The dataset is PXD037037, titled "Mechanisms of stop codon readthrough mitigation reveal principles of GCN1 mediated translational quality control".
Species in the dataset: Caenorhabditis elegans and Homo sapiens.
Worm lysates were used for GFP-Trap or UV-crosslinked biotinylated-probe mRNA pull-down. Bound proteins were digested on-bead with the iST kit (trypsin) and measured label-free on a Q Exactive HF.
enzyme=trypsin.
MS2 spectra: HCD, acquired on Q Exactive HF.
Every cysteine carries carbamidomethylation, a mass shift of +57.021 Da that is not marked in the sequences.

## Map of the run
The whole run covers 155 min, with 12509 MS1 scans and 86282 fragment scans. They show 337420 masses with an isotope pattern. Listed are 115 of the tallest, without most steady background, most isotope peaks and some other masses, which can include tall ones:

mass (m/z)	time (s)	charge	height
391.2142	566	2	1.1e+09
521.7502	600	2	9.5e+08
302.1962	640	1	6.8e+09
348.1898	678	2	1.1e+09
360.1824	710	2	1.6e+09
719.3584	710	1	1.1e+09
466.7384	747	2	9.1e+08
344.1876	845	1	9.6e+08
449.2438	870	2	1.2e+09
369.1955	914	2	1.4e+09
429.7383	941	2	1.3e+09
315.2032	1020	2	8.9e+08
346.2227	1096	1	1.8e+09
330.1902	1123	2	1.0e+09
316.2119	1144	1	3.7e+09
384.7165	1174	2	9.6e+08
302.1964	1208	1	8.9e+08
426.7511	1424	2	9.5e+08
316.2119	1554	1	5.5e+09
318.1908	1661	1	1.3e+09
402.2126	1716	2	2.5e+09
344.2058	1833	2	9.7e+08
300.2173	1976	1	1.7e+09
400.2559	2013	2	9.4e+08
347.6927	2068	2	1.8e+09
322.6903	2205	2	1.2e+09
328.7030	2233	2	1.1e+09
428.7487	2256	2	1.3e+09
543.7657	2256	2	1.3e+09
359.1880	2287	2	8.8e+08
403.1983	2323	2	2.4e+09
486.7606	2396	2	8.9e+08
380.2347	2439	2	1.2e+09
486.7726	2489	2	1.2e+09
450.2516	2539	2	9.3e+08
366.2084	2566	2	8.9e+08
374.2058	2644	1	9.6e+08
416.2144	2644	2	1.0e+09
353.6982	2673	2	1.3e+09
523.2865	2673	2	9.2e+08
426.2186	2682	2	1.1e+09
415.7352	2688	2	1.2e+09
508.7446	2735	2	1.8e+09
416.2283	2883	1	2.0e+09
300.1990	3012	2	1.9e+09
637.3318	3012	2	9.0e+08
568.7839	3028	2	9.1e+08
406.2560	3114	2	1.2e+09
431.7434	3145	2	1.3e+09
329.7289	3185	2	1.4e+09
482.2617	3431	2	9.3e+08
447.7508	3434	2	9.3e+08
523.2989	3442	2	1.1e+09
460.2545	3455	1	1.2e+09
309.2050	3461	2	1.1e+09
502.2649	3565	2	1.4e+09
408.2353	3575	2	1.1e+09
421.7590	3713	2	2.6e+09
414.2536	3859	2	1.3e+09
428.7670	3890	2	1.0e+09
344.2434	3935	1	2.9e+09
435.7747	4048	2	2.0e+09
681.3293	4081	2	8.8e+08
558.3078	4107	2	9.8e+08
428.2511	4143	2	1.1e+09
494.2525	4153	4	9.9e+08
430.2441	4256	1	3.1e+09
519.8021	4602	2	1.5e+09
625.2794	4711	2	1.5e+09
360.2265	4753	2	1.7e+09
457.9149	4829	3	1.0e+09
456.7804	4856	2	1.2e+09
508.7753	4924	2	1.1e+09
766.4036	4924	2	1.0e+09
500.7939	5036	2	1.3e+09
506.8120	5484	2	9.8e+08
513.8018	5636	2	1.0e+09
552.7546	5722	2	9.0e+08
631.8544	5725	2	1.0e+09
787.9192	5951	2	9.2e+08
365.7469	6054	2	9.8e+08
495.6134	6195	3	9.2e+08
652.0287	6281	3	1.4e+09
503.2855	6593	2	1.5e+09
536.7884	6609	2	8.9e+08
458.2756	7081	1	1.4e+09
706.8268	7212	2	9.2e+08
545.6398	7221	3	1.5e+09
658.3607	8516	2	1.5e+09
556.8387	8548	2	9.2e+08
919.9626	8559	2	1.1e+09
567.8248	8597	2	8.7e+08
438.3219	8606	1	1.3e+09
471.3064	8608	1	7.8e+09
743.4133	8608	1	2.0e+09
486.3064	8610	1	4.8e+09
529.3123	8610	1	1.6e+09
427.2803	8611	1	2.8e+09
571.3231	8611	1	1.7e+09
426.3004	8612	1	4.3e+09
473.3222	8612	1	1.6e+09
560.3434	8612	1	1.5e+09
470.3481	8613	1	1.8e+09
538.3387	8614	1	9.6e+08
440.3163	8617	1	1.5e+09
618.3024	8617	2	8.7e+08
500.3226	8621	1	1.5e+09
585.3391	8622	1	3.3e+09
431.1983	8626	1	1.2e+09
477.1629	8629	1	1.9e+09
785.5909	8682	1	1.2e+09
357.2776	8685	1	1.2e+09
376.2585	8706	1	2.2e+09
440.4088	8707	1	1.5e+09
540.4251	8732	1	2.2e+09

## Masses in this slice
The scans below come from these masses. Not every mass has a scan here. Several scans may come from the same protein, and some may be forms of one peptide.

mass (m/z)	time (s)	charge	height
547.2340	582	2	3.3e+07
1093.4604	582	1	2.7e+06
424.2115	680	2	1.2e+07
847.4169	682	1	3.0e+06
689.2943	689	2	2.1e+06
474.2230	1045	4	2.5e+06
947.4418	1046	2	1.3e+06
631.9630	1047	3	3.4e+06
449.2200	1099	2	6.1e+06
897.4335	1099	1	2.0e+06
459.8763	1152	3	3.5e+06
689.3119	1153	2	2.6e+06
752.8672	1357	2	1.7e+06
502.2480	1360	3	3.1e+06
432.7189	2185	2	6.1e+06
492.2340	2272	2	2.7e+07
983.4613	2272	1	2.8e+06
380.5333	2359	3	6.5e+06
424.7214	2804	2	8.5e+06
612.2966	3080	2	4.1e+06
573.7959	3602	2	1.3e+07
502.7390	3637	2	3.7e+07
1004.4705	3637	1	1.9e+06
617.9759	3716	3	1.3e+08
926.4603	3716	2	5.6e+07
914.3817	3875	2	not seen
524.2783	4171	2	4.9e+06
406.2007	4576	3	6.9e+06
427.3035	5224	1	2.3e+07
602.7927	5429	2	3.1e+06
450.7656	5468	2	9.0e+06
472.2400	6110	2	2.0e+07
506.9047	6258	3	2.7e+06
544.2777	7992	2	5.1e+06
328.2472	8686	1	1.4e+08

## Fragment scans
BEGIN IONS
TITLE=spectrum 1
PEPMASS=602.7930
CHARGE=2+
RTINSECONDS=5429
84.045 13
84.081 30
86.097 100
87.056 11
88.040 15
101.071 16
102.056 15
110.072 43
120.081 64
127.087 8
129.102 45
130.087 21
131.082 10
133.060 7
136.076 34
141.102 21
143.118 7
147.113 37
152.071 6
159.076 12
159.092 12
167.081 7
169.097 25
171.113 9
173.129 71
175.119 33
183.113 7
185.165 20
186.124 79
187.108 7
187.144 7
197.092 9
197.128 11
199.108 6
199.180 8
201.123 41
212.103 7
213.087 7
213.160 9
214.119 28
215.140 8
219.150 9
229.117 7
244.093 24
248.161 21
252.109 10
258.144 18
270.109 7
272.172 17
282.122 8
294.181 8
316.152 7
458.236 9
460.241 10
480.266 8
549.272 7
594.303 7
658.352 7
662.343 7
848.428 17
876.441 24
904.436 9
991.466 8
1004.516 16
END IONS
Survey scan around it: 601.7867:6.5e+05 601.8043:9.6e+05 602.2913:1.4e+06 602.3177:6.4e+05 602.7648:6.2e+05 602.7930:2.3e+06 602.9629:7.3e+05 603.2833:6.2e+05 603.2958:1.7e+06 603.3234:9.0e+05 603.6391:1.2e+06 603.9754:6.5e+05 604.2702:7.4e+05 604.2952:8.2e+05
Peptide: NVDPNANWFK (99%)
Matched peaks:
imm. K-NH3: 84.081
a1: 87.056
imm. D: 88.040
imm. F: 120.081
y1-H2O: 129.102
y1-NH3: 130.087
y1: 147.113
imm. W: 159.092
a2: 186.124
b2-NH3: 197.092
b2: 214.119
y2: 294.181
y3: 480.266
y4: 594.303
y7: 876.441
y8: 991.466

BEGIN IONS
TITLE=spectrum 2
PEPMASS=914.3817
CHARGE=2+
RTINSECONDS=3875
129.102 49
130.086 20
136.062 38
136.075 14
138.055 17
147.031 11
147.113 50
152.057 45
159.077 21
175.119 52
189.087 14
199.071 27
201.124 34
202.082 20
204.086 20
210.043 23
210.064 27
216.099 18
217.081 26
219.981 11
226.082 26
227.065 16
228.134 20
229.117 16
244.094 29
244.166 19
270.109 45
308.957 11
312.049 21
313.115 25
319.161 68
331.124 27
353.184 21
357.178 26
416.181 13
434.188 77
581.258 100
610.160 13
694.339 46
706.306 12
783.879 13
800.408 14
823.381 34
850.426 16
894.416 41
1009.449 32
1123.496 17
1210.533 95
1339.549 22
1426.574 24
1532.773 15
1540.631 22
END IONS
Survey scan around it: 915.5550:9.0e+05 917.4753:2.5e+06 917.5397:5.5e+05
Peptide: ASENSESNDAELFDGDK (99%)
Matched peaks:
y1-H2O: 129.102
y1-NH3: 130.086
y1: 147.113
b2: 159.077
int. SE-CO: 189.087
int. SE-H2O: 199.071
int. NS: 202.082
int. EN-CO: 216.099
int. SE: 217.081
int. EN-H2O: 226.082
int. EN: 244.094
b3-H2O: 270.109
int. SEN-H2O: 313.115
y3: 319.161
int. SEN: 331.124
y4-H2O: 416.181
y4: 434.188
y5: 581.258
y6: 694.339
y7: 823.381
y8: 894.416
y9: 1009.449
y10: 1123.496
y11: 1210.533
y12: 1339.549
y13: 1426.574
y14: 1540.631

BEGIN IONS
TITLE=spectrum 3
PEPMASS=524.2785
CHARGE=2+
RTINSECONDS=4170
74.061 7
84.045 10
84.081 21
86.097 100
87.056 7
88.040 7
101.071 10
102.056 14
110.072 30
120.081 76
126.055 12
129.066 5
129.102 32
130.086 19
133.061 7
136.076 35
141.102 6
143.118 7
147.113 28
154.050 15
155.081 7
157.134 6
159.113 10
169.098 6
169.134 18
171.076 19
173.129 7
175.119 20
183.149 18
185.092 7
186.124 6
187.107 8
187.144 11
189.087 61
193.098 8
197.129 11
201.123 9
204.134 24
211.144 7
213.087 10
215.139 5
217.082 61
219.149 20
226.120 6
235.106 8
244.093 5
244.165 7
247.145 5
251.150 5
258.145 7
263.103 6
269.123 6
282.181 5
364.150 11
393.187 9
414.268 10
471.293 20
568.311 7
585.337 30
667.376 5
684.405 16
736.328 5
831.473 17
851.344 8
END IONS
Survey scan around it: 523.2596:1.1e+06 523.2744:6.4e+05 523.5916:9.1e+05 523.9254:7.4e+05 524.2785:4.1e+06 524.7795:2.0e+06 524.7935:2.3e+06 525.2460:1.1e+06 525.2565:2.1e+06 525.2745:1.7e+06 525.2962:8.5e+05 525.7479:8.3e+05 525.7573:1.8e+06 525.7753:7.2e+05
Peptide: SEFVNGPLGK (99%)
Matched peaks:
imm. E-H2O: 84.045
imm. K-NH3: 84.081
imm. L/I: 86.097
imm. N: 87.056
imm. E: 102.056
imm. F: 120.081
y1-H2O: 129.102
y1-NH3: 130.086
y1: 147.113
int. GP: 155.081
int. PL-CO: 183.149
y2-H2O: 186.124
y2-NH3: 187.107
a2: 189.087
y2: 204.134
int. PL: 211.144
b2: 217.082
int. FV-CO: 219.149
int. FV: 247.145
int. NGP: 269.123
b3: 364.150
y4: 414.268
y5: 471.293
y6-NH3: 568.311
y6: 585.337
y7-NH3: 667.376
y7: 684.405
y8: 831.473

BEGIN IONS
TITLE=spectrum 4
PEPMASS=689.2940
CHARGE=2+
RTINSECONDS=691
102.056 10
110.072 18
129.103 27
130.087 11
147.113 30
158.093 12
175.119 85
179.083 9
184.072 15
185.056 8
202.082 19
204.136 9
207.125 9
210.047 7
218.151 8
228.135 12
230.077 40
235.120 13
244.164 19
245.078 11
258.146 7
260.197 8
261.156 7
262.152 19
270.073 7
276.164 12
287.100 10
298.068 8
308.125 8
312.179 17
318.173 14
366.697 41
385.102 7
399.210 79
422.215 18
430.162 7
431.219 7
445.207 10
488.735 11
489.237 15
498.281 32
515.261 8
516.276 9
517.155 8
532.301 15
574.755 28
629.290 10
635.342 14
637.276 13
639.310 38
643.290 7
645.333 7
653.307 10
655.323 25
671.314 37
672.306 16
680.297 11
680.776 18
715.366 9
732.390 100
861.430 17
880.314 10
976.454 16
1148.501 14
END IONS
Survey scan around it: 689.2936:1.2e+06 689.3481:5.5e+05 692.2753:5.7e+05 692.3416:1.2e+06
Peptide: NDGDDEPHVSHR (99%)
Matched peaks:
imm. E: 102.056
imm. H: 110.072
y1-NH3: 158.093
y1: 175.119
a2: 202.082
int. PH-CO: 207.125
b2: 230.077
int. PH: 235.120
int. DE: 245.078
b3-NH3: 270.073
b3: 287.100
y2: 312.179
y6 2+: 366.697
b4-NH3: 385.102
y3: 399.210
y7-H2O 2+: 422.215
y7 2+: 431.219
y8 2+: 488.735
y4: 498.281
b5: 517.155
y10 2+: 574.755
y5: 635.342
parent-H2O 2+: 680.297
parent-NH3 2+: 680.776
y6-NH3: 715.366
y6: 732.390
y7: 861.430
b8: 880.314
y8: 976.454
y10: 1148.501

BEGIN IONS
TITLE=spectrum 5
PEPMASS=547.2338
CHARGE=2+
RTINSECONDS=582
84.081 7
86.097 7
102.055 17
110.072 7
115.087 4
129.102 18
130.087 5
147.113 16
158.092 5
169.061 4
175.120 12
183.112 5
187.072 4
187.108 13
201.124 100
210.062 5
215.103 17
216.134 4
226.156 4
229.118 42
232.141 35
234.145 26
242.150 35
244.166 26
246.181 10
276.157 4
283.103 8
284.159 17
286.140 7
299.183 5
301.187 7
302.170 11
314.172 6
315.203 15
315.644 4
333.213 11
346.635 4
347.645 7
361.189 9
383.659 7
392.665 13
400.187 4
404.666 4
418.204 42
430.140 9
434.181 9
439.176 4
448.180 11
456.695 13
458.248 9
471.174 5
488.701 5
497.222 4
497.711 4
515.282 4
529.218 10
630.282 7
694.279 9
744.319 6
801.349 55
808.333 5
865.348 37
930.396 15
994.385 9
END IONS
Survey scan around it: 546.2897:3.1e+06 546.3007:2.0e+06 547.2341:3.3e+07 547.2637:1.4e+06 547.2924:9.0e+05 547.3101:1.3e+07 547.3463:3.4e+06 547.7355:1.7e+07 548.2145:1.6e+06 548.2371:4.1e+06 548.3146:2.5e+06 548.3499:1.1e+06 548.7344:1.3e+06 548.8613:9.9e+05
Peptide: VEGNM[+15.9949]EGEGR (99%)
Matched peaks:
imm. E: 102.055
y1-NH3: 158.092
int. EG-H2O: 169.061
y1: 175.120
int. EG: 187.072
a2: 201.124
b2: 229.118
y2: 232.141
b3: 286.140
y6-CH4SO 2+: 315.644
y6 2+: 347.645
b4: 400.187
y7 2+: 404.666
y4: 418.204
y6-CH4SO: 630.282
y6: 694.279
y8-CH4SO: 801.349
y7: 808.333
y8: 865.348
y9-CH4SO: 930.396
y9: 994.385

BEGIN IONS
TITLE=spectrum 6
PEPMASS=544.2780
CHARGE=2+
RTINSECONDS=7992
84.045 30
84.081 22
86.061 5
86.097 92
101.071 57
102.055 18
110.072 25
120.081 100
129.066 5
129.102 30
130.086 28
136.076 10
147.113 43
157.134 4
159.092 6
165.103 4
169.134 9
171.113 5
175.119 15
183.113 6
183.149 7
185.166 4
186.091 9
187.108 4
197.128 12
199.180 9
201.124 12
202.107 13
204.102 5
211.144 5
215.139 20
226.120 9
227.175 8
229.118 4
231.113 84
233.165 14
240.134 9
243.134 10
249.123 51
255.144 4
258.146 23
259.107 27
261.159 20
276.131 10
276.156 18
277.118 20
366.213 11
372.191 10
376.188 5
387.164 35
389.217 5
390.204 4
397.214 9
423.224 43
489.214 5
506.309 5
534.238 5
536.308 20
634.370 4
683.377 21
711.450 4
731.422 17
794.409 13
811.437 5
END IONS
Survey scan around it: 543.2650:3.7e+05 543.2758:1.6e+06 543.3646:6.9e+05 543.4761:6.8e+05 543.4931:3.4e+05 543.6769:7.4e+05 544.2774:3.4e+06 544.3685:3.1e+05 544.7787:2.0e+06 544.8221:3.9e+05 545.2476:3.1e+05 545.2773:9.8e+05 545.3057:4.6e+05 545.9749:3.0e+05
Peptide: EFQFLFEK (98%)
Matched peaks:
imm. E-H2O: 84.045
imm. K-NH3: 84.081
imm. L/I: 86.097
imm. Q: 101.071
a1: 102.055
imm. F: 120.081
y1-H2O: 129.102
y1-NH3: 130.086
y1: 147.113
int. FL-CO: 233.165
a2: 249.123
y2-H2O: 258.146
b2-H2O: 259.107
int. FL: 261.159
y2: 276.156
b2: 277.118
int. LFE-H2O: 372.191
b3-H2O: 387.164
int. QFL: 389.217
int. LFE: 390.204
y6-H2O 2+: 397.214
y3: 423.224
b4-H2O: 534.238
y4: 536.308
y5: 683.377
y6-NH3: 794.409
y6: 811.437

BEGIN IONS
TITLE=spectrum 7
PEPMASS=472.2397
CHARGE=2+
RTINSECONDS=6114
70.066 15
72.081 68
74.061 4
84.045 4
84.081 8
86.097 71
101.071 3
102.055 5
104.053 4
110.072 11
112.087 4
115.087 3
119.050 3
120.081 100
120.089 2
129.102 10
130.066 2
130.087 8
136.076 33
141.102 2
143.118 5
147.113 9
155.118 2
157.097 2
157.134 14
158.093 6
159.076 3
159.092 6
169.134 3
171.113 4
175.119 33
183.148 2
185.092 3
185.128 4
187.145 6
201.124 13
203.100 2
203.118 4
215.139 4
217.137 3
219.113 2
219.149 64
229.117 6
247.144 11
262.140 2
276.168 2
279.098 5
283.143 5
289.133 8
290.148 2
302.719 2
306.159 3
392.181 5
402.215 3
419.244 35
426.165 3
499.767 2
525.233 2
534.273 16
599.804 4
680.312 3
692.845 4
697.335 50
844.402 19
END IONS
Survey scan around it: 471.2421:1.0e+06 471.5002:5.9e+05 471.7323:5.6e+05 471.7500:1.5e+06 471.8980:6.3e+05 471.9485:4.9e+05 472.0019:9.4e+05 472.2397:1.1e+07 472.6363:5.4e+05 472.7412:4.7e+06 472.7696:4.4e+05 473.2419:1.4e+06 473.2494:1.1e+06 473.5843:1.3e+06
Peptide: VFYDLMR (99%)
Matched peaks:
imm. V: 72.081
imm. L/I: 86.097
imm. M: 104.053
imm. R-NH3: 112.087
imm. F: 120.081
imm. Y: 136.076
y1-NH3: 158.093
y1: 175.119
int. DL-CO: 201.124
a2: 219.149
int. DL: 229.117
b2: 247.144
int. YD: 279.098
y2-NH3: 289.133
y2: 306.159
int. YDL: 392.181
y3-NH3: 402.215
y3: 419.244
int. FYD: 426.165
b4: 525.233
y4: 534.273
y5-NH3: 680.312
y5: 697.335
y6: 844.402

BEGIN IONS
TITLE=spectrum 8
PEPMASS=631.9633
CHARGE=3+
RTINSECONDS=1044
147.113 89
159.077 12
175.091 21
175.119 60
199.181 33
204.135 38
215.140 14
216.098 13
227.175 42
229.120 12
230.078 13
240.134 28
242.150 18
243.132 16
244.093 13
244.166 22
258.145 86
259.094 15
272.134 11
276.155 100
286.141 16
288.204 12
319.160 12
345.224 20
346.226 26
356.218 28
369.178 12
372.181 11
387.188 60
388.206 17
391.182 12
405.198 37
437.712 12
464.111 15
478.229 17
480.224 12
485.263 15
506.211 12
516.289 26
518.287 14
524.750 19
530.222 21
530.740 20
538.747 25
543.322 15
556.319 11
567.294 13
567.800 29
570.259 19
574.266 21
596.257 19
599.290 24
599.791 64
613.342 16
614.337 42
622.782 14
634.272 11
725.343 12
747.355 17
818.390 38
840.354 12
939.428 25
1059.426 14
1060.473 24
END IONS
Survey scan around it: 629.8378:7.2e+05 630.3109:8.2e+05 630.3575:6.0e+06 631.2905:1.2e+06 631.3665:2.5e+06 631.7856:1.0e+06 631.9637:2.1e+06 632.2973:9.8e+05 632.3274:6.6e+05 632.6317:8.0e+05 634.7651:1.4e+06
Peptide: AGNTTHSGNVHAIQDDEK (99%)
Matched peaks:
y1: 147.113
y2-H2O: 258.145
y2: 276.155
y3: 391.182
y8 2+: 478.229
y4: 506.211
b11 2+: 538.747
b12 2+: 574.266
y5: 634.272
y13 2+: 725.343
y6: 747.355
y7: 818.390
b9: 840.354
b10: 939.428

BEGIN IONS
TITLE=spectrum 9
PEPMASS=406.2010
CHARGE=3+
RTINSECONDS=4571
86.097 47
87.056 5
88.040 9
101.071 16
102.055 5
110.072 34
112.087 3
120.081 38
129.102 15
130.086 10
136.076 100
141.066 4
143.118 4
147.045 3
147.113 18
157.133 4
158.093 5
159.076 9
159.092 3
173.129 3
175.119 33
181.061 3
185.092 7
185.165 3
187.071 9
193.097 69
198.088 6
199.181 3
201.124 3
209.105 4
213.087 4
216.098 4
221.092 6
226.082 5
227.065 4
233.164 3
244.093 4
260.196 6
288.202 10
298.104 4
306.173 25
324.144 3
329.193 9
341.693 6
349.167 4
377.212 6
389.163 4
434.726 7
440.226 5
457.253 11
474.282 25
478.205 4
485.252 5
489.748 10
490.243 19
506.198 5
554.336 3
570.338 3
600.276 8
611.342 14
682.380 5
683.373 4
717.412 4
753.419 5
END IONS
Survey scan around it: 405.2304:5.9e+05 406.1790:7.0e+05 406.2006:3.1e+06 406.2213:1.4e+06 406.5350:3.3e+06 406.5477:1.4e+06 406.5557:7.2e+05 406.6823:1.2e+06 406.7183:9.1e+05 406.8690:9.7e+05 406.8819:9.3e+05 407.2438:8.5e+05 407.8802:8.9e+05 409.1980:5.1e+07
Peptide: GYQDAAHWLR (99%)
Matched peaks:
imm. L/I: 86.097
imm. D: 88.040
imm. Q: 101.071
imm. H: 110.072
imm. R-NH3: 112.087
imm. Y: 136.076
y1-NH3: 158.093
int. DA-CO: 159.076
imm. W: 159.092
y1: 175.119
int. DA: 187.071
a2: 193.097
int. AH: 209.105
int. QD-CO: 216.098
b2: 221.092
int. QD: 244.093
y2: 288.202
y4 2+: 306.173
int. HW: 324.144
y5 2+: 341.693
y6 2+: 377.212
y7 2+: 434.726
y3-NH3: 457.253
y3: 474.282
y8-H2O 2+: 489.748
y8-NH3 2+: 490.243
y4: 611.342
y5: 682.380
y6: 753.419

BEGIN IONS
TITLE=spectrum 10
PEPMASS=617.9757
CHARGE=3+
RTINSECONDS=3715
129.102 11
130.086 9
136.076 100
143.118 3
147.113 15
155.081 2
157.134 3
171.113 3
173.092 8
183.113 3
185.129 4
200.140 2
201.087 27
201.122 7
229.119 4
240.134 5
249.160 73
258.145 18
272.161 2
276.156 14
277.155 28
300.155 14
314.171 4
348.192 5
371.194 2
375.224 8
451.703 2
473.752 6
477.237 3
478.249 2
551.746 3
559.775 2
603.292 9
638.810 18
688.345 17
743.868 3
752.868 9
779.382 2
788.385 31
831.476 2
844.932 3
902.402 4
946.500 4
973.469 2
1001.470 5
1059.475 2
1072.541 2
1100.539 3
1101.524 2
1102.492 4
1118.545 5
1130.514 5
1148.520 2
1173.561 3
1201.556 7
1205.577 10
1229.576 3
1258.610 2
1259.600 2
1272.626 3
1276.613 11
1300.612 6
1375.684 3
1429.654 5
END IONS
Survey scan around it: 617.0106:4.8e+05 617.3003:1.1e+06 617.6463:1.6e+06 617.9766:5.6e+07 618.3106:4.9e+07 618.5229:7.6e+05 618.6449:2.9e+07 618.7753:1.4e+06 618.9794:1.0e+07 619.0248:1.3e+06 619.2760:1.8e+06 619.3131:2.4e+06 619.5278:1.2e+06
Peptide: YLAEVASGDDRNSVVEK (99%)
Matched peaks:
y1-H2O: 129.102
y1-NH3: 130.086
imm. Y: 136.076
int. VA-CO: 143.118
y1: 147.113
int. LA-CO: 157.134
int. VA: 171.113
int. AE-CO: 173.092
int. LA: 185.129
int. AE: 201.087
int. EV-CO: 201.122
int. EV: 229.119
a2: 249.160
y2-H2O: 258.145
y5-H2O 2+: 272.161
y2: 276.156
b2: 277.155
int. AEV: 300.155
int. LAE: 314.171
b3: 348.192
int. AEVA: 371.194
y3: 375.224
y8 2+: 473.752
b4: 477.237
y10 2+: 559.775
y11 2+: 603.292
y12 2+: 638.810
y13 2+: 688.345
y14-H2O 2+: 743.868
y14 2+: 752.868
y15-H2O 2+: 779.382
y15 2+: 788.385
y7: 831.476
y16 2+: 844.932
y8: 946.500
y10-H2O: 1100.539
y10-NH3: 1101.524
y10: 1118.545
y11: 1205.577
y12-H2O: 1258.610
y12: 1276.613
y13: 1375.684

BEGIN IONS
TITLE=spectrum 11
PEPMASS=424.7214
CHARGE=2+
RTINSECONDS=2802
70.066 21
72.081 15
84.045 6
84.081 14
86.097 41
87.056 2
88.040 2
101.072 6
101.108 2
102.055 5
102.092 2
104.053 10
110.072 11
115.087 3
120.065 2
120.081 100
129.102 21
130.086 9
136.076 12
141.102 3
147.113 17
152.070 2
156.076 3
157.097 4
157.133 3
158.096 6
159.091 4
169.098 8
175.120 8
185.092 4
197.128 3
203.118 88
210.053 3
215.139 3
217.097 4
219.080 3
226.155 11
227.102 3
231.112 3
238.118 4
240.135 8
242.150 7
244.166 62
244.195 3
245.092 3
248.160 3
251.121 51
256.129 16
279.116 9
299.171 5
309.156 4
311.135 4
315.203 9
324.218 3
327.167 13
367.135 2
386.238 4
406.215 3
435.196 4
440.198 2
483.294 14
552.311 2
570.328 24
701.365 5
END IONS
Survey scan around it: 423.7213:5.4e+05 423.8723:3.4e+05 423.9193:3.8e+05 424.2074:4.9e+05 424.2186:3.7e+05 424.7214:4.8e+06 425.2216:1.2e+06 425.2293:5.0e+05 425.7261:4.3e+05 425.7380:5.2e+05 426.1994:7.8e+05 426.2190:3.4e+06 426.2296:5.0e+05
Peptide: FMSPAAPK (99%)
Matched peaks:
imm. P: 70.066
imm. K-NH3: 84.081
imm. K: 101.108
imm. M: 104.053
imm. F: 120.081
y1-H2O: 129.102
y1-NH3: 130.086
int. PA-CO: 141.102
y1: 147.113
int. SP-CO: 157.097
int. PA: 169.098
int. SP: 185.092
int. MS: 219.080
y2-H2O: 226.155
int. SPA-H2O: 238.118
int. PAA: 240.135
y5 2+: 242.150
y2: 244.166
a2: 251.121
int. SPA: 256.129
b2: 279.116
y3: 315.203
int. SPAA: 327.167
y4: 386.238
y5: 483.294
y6-H2O: 552.311
y6: 570.328
y7: 701.365

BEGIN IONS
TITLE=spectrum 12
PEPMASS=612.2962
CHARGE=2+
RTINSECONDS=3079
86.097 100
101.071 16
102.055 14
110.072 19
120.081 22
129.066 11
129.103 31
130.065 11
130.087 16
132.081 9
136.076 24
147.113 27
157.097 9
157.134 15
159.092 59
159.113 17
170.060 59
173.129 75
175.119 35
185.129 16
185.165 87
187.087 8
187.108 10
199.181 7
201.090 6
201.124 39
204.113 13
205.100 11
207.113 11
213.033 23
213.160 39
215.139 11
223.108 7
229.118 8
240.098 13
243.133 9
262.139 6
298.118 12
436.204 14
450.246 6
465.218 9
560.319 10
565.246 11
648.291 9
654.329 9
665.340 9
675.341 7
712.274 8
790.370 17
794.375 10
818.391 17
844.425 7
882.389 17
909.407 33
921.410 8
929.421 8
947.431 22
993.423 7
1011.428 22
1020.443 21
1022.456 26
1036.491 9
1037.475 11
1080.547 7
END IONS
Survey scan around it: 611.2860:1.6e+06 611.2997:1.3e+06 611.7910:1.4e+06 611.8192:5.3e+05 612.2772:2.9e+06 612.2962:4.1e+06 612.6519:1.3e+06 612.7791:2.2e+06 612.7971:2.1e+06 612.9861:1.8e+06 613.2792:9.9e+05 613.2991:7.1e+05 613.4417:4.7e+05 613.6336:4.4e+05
Peptide: VLEGLM[+15.9949]ESSDK (99%)
Matched peaks:
imm. L/I: 86.097
imm. E: 102.055
y1-H2O: 129.103
y1-NH3: 130.087
y1: 147.113
a2: 185.165
b2: 213.160
y2: 262.139
y4: 436.204
y5: 565.246
y8-CH4SO: 818.391
y8: 882.389
y9-CH4SO: 947.431
y9-H2O: 993.423
y9: 1011.428

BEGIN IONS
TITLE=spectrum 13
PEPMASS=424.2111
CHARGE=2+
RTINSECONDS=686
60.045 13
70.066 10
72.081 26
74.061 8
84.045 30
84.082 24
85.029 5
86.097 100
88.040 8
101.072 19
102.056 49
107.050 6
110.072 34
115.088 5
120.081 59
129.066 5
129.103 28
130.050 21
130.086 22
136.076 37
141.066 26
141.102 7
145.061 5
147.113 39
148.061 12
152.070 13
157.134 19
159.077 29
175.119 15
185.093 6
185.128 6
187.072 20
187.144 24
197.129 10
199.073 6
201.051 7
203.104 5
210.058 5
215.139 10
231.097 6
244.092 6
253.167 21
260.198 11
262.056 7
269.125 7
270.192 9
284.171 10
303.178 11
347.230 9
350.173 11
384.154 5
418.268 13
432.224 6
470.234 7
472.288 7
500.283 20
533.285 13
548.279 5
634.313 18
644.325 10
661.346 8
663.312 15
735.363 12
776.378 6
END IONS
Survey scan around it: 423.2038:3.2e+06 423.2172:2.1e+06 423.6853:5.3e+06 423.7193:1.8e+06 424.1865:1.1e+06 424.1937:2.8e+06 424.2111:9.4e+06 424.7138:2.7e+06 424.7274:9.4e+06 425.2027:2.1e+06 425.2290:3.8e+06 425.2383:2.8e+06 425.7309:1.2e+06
Peptide: ADQDASIK (99%)
Matched peaks:
imm. S: 60.045
imm. Q-NH3: 84.045
imm. K-NH3: 84.082
imm. L/I: 86.097
imm. D: 88.040
imm. Q: 101.072
y1-H2O: 129.103
y1-NH3: 130.086
y1: 147.113
a2: 159.077
b2: 187.072
y2: 260.198
y3: 347.230
y4: 418.268
y6-NH3: 644.325
y6: 661.346
y7: 776.378

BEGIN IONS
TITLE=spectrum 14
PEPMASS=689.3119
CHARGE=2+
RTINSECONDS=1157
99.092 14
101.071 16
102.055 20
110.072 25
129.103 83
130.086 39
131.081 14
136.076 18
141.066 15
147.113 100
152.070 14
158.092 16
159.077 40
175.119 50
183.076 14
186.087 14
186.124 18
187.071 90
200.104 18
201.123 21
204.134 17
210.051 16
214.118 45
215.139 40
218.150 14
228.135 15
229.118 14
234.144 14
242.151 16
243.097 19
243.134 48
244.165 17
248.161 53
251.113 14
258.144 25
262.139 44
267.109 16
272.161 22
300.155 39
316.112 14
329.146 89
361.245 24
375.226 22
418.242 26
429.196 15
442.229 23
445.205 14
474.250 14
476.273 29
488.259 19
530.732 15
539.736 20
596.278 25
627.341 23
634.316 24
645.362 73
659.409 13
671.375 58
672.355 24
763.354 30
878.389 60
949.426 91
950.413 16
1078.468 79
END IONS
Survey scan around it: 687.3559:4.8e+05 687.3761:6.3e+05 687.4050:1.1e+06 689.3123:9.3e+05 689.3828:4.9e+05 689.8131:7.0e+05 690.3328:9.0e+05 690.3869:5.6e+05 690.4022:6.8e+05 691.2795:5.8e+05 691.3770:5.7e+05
Peptide: GEIEADETDRDK (99%)
Matched peaks:
imm. E: 102.055
y1-H2O: 129.103
y1-NH3: 130.086
y1: 147.113
a2: 159.077
b2: 187.071
y2: 262.139
a3: 272.161
b3: 300.155
int. EAD: 316.112
y3: 418.242
b4: 429.196
y9-H2O 2+: 530.732
y9 2+: 539.736
y10 2+: 596.278
y5: 634.316
y6: 763.354
y7: 878.389
y8: 949.426
y9: 1078.468

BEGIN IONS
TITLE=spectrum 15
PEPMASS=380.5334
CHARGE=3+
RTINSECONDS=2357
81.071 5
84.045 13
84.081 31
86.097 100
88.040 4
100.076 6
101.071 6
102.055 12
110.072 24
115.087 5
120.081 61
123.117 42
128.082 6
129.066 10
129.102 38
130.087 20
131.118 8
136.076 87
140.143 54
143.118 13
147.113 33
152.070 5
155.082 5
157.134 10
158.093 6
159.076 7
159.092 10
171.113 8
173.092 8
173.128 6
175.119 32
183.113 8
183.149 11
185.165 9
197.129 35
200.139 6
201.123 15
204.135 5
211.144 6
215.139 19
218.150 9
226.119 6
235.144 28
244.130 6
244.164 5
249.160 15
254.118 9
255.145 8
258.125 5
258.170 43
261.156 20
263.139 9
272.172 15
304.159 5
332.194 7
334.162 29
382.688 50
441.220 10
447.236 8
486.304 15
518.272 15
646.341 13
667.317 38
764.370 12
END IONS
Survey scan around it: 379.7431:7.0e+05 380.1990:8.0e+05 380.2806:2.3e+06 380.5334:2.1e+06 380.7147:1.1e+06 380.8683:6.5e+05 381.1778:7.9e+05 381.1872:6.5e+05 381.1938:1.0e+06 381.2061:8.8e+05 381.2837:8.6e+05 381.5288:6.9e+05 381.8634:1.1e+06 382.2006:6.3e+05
Peptide: VYLPPEHER (99%)
Matched peaks:
imm. E-H2O: 84.045
imm. L/I: 86.097
imm. E: 102.055
imm. H: 110.072
imm. Y: 136.076
y1-NH3: 158.093
y1: 175.119
a2: 235.144
b2: 263.139
y2: 304.159
y5 2+: 334.162
y6 2+: 382.688
y3: 441.220
y5: 667.317
y6: 764.370

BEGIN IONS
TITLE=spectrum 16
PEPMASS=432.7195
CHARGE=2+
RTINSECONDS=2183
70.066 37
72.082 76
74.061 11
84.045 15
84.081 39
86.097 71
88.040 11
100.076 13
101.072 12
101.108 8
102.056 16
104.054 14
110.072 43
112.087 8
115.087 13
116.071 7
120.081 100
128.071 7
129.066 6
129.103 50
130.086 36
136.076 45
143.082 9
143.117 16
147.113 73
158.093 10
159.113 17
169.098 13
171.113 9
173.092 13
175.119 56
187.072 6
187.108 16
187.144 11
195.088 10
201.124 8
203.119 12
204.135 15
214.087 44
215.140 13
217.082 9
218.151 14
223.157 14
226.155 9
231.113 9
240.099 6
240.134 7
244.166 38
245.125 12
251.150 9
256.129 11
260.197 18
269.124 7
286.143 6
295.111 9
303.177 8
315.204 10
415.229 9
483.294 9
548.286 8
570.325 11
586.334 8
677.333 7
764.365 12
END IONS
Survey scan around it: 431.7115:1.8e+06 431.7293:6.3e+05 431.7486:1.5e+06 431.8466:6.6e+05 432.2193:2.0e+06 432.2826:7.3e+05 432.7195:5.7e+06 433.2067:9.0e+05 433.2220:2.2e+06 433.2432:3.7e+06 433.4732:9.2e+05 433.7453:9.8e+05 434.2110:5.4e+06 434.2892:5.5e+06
Compared with scan 11, this peptide measures about 16.00 Da heavier. The peaks in common include that scan's y1, y2, y3, y5 and y6. Shifted by that mass: scan 11's b2 to 295.111.
Peptide: FM[+15.9949]SPAAPK (99%)
Matched peaks:
imm. P: 70.066
imm. K-NH3: 84.081
imm. K: 101.108
imm. M: 104.054
imm. F: 120.081
y1-H2O: 129.103
y1-NH3: 130.086
y1: 147.113
y2-H2O: 226.155
b2-CH4SO: 231.113
int. PAA: 240.134
y2: 244.166
int. SPA: 256.129
b2: 295.111
y3: 315.204
y5: 483.294
y6: 570.325

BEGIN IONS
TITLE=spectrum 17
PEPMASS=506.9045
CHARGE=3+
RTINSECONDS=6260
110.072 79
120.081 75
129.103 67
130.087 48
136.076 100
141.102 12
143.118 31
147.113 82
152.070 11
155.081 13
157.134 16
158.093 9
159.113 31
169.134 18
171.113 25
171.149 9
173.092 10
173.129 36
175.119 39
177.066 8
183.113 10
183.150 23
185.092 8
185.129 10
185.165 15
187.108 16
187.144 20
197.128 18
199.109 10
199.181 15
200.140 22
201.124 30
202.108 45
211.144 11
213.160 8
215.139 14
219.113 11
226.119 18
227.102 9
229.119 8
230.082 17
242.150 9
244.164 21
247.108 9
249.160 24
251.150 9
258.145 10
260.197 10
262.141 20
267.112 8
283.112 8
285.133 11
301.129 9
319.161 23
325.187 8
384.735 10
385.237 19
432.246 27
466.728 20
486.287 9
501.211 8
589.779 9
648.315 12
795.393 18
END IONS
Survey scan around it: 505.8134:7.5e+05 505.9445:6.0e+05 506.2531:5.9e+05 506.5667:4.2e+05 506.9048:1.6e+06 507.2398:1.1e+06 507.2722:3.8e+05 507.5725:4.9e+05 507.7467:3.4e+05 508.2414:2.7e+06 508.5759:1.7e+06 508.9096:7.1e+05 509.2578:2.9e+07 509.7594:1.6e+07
Peptide: LYM[+15.9949]YHFTDIGDK (99%)
Matched peaks:
imm. H: 110.072
imm. F: 120.081
y1-H2O: 129.103
y1-NH3: 130.087
imm. Y: 136.076
y1: 147.113
a2: 249.160
y2: 262.141
y3: 319.161
y4: 432.246
y8 2+: 466.728
int. HFTD: 501.211
y6: 648.315
y7: 795.393

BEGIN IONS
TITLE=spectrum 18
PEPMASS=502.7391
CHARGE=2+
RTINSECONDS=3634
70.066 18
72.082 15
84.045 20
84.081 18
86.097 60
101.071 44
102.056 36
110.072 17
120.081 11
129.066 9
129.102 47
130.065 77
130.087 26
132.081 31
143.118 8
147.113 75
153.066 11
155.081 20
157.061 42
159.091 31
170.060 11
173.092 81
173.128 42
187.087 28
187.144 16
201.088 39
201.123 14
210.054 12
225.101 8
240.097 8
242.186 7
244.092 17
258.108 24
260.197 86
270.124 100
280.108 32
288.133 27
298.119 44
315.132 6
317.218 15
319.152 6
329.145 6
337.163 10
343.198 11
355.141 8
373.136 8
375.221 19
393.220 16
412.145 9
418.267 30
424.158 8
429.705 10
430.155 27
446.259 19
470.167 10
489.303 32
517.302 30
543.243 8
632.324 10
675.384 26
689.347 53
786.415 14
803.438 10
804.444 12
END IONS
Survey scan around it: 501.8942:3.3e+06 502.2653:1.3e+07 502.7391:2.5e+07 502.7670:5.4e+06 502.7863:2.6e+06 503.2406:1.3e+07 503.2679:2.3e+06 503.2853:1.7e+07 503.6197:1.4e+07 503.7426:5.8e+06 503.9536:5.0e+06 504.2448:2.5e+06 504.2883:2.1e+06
Peptide: EWGDAADIK (99%)
Matched peaks:
imm. E-H2O: 84.045
imm. K-NH3: 84.081
imm. L/I: 86.097
a1: 102.056
y1-H2O: 129.102
y1-NH3: 130.087
y1: 147.113
imm. W: 159.091
y2-H2O: 242.186
int. GDA: 244.092
int. DAA: 258.108
y2: 260.197
a2: 288.133
b2-H2O: 298.119
int. GDAA: 315.132
b3-H2O: 355.141
int. DAAD: 373.136
y3: 375.221
y8-NH3 2+: 429.705
y4: 446.259
b4-H2O: 470.167
y5: 517.302
y6: 632.324
y7: 689.347

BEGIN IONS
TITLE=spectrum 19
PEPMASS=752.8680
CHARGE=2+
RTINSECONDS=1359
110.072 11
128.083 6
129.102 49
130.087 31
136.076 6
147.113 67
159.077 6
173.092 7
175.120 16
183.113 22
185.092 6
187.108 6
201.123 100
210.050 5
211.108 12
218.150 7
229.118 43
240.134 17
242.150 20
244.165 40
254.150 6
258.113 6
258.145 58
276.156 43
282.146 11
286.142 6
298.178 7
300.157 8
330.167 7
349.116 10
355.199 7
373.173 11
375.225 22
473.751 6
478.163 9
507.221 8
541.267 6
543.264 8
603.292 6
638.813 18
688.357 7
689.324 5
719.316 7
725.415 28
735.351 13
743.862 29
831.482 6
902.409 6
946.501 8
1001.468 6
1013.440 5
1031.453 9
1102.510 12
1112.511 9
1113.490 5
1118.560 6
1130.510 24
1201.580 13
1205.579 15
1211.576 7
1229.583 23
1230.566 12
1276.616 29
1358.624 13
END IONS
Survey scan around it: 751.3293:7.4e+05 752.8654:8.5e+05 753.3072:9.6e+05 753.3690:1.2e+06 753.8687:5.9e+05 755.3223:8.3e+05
Compared with scan 10, the neutral mass is about 347.18 Da lighter. Recurring here: scan 10's y8, y8 2+, y10, y11, y11 2+, y12, y12 2+ and y13 2+.
Peptide: EVASGDDRNSVVEK (99%)
Matched peaks:
y1-H2O: 129.102
y1-NH3: 130.087
y1: 147.113
int. AS: 159.077
int. SV: 187.108
a2: 201.123
b2-H2O: 211.108
b2: 229.118
y2-H2O: 258.145
y2: 276.156
b3-H2O: 282.146
b3: 300.157
y3: 375.225
y8 2+: 473.751
b10-H2O 2+: 507.221
y11 2+: 603.292
y12 2+: 638.813
y13 2+: 688.357
parent-H2O 2+: 743.862
y7: 831.482
y8: 946.501
b10-H2O: 1013.440
b10: 1031.453
a11: 1102.510
b11-H2O: 1112.511
b11-NH3: 1113.490
y10: 1118.560
b11: 1130.510
a12: 1201.580
y11: 1205.579
b12-H2O: 1211.576
b12: 1229.583
y12: 1276.616
b13: 1358.624

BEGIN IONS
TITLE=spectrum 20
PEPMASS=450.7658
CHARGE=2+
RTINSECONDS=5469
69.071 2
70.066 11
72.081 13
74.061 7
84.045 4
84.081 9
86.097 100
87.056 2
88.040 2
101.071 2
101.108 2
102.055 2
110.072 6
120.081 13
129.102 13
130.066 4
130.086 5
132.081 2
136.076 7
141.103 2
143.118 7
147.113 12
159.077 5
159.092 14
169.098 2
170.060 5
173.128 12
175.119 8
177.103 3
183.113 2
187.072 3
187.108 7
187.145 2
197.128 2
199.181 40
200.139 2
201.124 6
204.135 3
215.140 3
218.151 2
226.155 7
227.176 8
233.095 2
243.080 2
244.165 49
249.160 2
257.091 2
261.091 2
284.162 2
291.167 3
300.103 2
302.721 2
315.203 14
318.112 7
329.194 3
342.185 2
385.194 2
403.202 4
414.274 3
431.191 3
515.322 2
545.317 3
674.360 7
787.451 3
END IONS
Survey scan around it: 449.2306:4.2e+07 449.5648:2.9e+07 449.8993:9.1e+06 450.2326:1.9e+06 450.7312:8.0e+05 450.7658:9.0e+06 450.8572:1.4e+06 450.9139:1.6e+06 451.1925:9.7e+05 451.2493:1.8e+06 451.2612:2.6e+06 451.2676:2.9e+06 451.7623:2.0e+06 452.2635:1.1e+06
Peptide: LIEMGIPK (99%)
Matched peaks:
imm. P: 70.066
imm. E-H2O: 84.045
imm. K-NH3: 84.081
imm. L/I: 86.097
imm. K: 101.108
imm. E: 102.055
y1-H2O: 129.102
y1-NH3: 130.086
y1: 147.113
a2: 199.181
y2-H2O: 226.155
b2: 227.176
int. EM-CO: 233.095
int. EM-H2O: 243.080
y2: 244.165
int. EM: 261.091
int. EMG-H2O: 300.103
int. EMG: 318.112
y4: 414.274
y5: 545.317
y6: 674.360
y7: 787.451

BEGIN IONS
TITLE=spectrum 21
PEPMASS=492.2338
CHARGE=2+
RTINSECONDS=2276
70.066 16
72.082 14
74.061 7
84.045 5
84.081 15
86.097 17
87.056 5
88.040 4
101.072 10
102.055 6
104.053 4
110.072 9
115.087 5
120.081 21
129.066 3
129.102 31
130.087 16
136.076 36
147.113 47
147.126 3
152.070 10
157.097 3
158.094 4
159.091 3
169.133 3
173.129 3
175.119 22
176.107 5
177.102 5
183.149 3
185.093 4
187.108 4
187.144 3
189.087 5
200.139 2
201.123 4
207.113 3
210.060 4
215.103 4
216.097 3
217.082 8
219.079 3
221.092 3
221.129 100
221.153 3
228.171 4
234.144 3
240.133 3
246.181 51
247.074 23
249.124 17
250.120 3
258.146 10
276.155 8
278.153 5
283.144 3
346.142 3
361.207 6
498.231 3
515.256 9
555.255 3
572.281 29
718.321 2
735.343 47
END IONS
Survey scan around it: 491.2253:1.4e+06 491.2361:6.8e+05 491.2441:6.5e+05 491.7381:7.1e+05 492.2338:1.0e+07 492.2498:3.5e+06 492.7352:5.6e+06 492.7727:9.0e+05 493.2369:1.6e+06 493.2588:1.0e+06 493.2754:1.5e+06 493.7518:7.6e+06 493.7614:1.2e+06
Peptide: TFYGPNER (98%)
Matched peaks:
imm. P: 70.066
a1: 74.061
imm. E-H2O: 84.045
imm. N: 87.056
imm. E: 102.055
imm. F: 120.081
imm. Y: 136.076
y1-NH3: 158.094
y1: 175.119
int. YG: 221.092
a2: 221.129
b2: 249.124
y4-NH3: 498.231
y4: 515.256
y5-NH3: 555.255
y5: 572.281
y6-NH3: 718.321
y6: 735.343

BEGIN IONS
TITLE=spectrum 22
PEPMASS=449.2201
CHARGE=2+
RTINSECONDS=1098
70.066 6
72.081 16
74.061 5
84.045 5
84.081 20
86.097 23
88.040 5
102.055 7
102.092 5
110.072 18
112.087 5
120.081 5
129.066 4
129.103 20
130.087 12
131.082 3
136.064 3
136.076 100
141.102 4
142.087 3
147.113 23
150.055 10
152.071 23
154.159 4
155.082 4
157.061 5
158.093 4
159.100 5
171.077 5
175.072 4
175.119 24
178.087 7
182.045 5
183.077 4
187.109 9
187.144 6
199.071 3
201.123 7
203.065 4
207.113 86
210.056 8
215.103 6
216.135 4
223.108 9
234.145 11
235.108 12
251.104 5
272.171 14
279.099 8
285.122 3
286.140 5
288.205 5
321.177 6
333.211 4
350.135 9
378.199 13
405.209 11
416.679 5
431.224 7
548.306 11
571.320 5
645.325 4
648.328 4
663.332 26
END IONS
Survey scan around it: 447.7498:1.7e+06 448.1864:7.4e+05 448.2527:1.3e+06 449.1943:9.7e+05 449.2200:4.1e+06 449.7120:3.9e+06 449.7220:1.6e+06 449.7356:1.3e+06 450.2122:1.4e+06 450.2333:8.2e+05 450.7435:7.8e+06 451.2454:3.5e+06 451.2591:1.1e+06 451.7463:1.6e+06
Peptide: AYDVAGSSK (99%)
Matched peaks:
imm. V: 72.081
imm. K-NH3: 84.081
imm. D: 88.040
int. AG: 129.066
y1-H2O: 129.103
y1-NH3: 130.087
imm. Y: 136.076
y1: 147.113
int. SS-H2O: 157.061
int. SS: 175.072
int. DV-CO: 187.109
a2: 207.113
int. DV: 215.103
y2-H2O: 216.135
y2: 234.145
b2: 235.108
int. YD-CO: 251.104
int. YD: 279.099
int. DVA: 286.140
y3: 321.177
b3: 350.135
y4: 378.199
y5-H2O: 431.224
y6: 548.306
y7-H2O: 645.325
y7: 663.332

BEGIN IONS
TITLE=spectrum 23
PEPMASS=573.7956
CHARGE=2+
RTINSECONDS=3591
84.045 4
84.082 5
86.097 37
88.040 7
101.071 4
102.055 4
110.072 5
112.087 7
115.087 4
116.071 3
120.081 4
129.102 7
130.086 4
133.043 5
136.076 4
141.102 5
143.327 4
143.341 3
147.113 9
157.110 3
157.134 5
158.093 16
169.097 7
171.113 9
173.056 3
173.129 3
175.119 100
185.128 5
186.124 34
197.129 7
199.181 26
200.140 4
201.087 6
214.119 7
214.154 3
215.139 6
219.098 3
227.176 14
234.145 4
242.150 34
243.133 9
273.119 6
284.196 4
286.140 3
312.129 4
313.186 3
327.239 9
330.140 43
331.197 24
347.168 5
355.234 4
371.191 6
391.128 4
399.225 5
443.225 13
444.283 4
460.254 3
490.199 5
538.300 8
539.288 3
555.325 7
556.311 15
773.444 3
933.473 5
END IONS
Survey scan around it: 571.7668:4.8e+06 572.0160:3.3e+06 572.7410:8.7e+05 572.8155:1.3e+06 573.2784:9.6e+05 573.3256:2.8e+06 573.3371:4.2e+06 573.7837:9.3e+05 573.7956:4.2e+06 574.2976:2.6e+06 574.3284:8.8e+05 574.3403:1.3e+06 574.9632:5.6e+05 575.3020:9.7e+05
Peptide: NVCTEVLPSK (99%)
Matched peaks:
imm. E-H2O: 84.045
imm. K-NH3: 84.082
imm. L/I: 86.097
imm. E: 102.055
y1-H2O: 129.102
y1-NH3: 130.086
imm. C(cam): 133.043
y1: 147.113
a2: 186.124
b2: 214.119
y2: 234.145
y3-H2O: 313.186
y3: 331.197
int. CTE: 391.128
y4: 444.283
int. VCTE: 490.199
y7: 773.444
y8: 933.473

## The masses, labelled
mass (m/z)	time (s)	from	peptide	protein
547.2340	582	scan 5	VEGNM[+15.9949]EGEGR	Peroxiredoxin-like 2A (Q22020)
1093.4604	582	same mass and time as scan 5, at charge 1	VEGNM[+15.9949]EGEGR	Peroxiredoxin-like 2A (Q22020)
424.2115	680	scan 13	ADQDASIK	top-2
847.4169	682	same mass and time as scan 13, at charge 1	ADQDASIK	top-2
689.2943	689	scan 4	NDGDDEPHVSHR	Aspartyl/asparaginy/proline hydroxylase domain-containing protein (A8WHT8)
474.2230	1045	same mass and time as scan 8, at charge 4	AGNTTHSGNVHAIQDDEK	pgm-3
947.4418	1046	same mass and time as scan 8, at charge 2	AGNTTHSGNVHAIQDDEK	pgm-3
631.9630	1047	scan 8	AGNTTHSGNVHAIQDDEK	pgm-3
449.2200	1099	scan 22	AYDVAGSSK	top-2
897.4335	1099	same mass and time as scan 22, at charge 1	AYDVAGSSK	top-2
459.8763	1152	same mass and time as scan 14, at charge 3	GEIEADETDRDK	Aspartyl/asparaginy/proline hydroxylase domain-containing protein (A8WHT8)
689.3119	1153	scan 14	GEIEADETDRDK	Aspartyl/asparaginy/proline hydroxylase domain-containing protein (A8WHT8)
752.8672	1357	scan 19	EVASGDDRNSVVEK	ftt-2
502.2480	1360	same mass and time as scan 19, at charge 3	EVASGDDRNSVVEK	ftt-2
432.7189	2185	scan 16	FM[+15.9949]SPAAPK	top-2
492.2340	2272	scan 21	TFYGPNER	Peroxiredoxin-like 2A (Q22020)
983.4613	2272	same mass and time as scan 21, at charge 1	TFYGPNER	Peroxiredoxin-like 2A (Q22020)
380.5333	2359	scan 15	VYLPPEHER	Acetyl-coenzyme A transporter 1 (Q22816)
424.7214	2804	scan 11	FMSPAAPK	top-2
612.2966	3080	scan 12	VLEGLM[+15.9949]ESSDK	top-2 (or a close relative)
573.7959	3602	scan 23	NVCTEVLPSK	top-2
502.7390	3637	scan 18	EWGDAADIK	Peroxiredoxin-like 2A (Q22020)
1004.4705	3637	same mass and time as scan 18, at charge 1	EWGDAADIK	Peroxiredoxin-like 2A (Q22020)
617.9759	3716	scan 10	YLAEVASGDDRNSVVEK	ftt-2
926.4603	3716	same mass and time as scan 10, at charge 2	YLAEVASGDDRNSVVEK	ftt-2
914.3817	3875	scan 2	ASENSESNDAELFDGDK	pgm-3
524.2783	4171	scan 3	SEFVNGPLGK	Lipase maturation factor (Q2L6Y0)
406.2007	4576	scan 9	GYQDAAHWLR	Phosphatidylinositol 4-kinase type 2 (Q23083)
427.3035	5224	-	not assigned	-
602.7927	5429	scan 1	NVDPNANWFK	Acetyl-coenzyme A transporter 1 (Q22816)
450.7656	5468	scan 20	LIEMGIPK	Acetyl-coenzyme A transporter 1 (Q22816)
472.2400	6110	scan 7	VFYDLMR	ral-1
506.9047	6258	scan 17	LYM[+15.9949]YHFTDIGDK	Lipase maturation factor (Q2L6Y0)
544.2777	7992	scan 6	EFQFLFEK	Phosphatidylinositol 4-kinase type 2 (Q23083)
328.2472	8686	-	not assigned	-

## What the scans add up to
- Scans 1, 15 and 20: 3 peptides of Acetyl-coenzyme A transporter 1 (CELE_T26C5.3, Q22816). These scans cover residues 55-63, 87-96 and 385-392 of its 607 residues.
- Scans 2 and 8: 2 peptides of Phosphoacetylglucosamine mutase (pgm-3, Q19680). These scans cover residues 12-29 and 299-315 of its 550 residues.
- Scans 3 and 17: 2 peptides of Lipase maturation factor (CELE_K11G12.6, Q2L6Y0). These scans cover residues 525-536 and 573-582 of its 624 residues.
- Scans 4 and 14: 2 peptides of Aspartyl/asparaginy/proline hydroxylase domain-containing protein (CELE_K09A9.6, A8WHT8). These scans cover residues 372-383 and 547-558 of its 920 residues.
- Scans 5, 18 and 21: 3 peptides of Peroxiredoxin-like 2A (CELE_R53.5, Q22020). These scans cover residues 135-142, 167-176 and 197-205 of its 219 residues.
- Scans 6 and 9: 2 peptides of Phosphatidylinositol 4-kinase type 2 (CELE_ZC8.6, Q23083). These scans cover residues 266-275 and 292-299 of its 593 residues.
- Scans 10 and 19: 2 peptides of 14-3-3-like protein 2 (ftt-2, Q20655). These scans cover residues 130-146 of its 248 residues.
- Scans 11, 12, 13, 16, 22 and 23: 5 peptides of DNA topoisomerase 2 top-2 (top-2, Q23670). These scans cover residues 278-286, 974-984, 1235-1242, 1261-1270 and 1321-1328 of its 1520 residues. 1 of the peptides could also come from a close relative.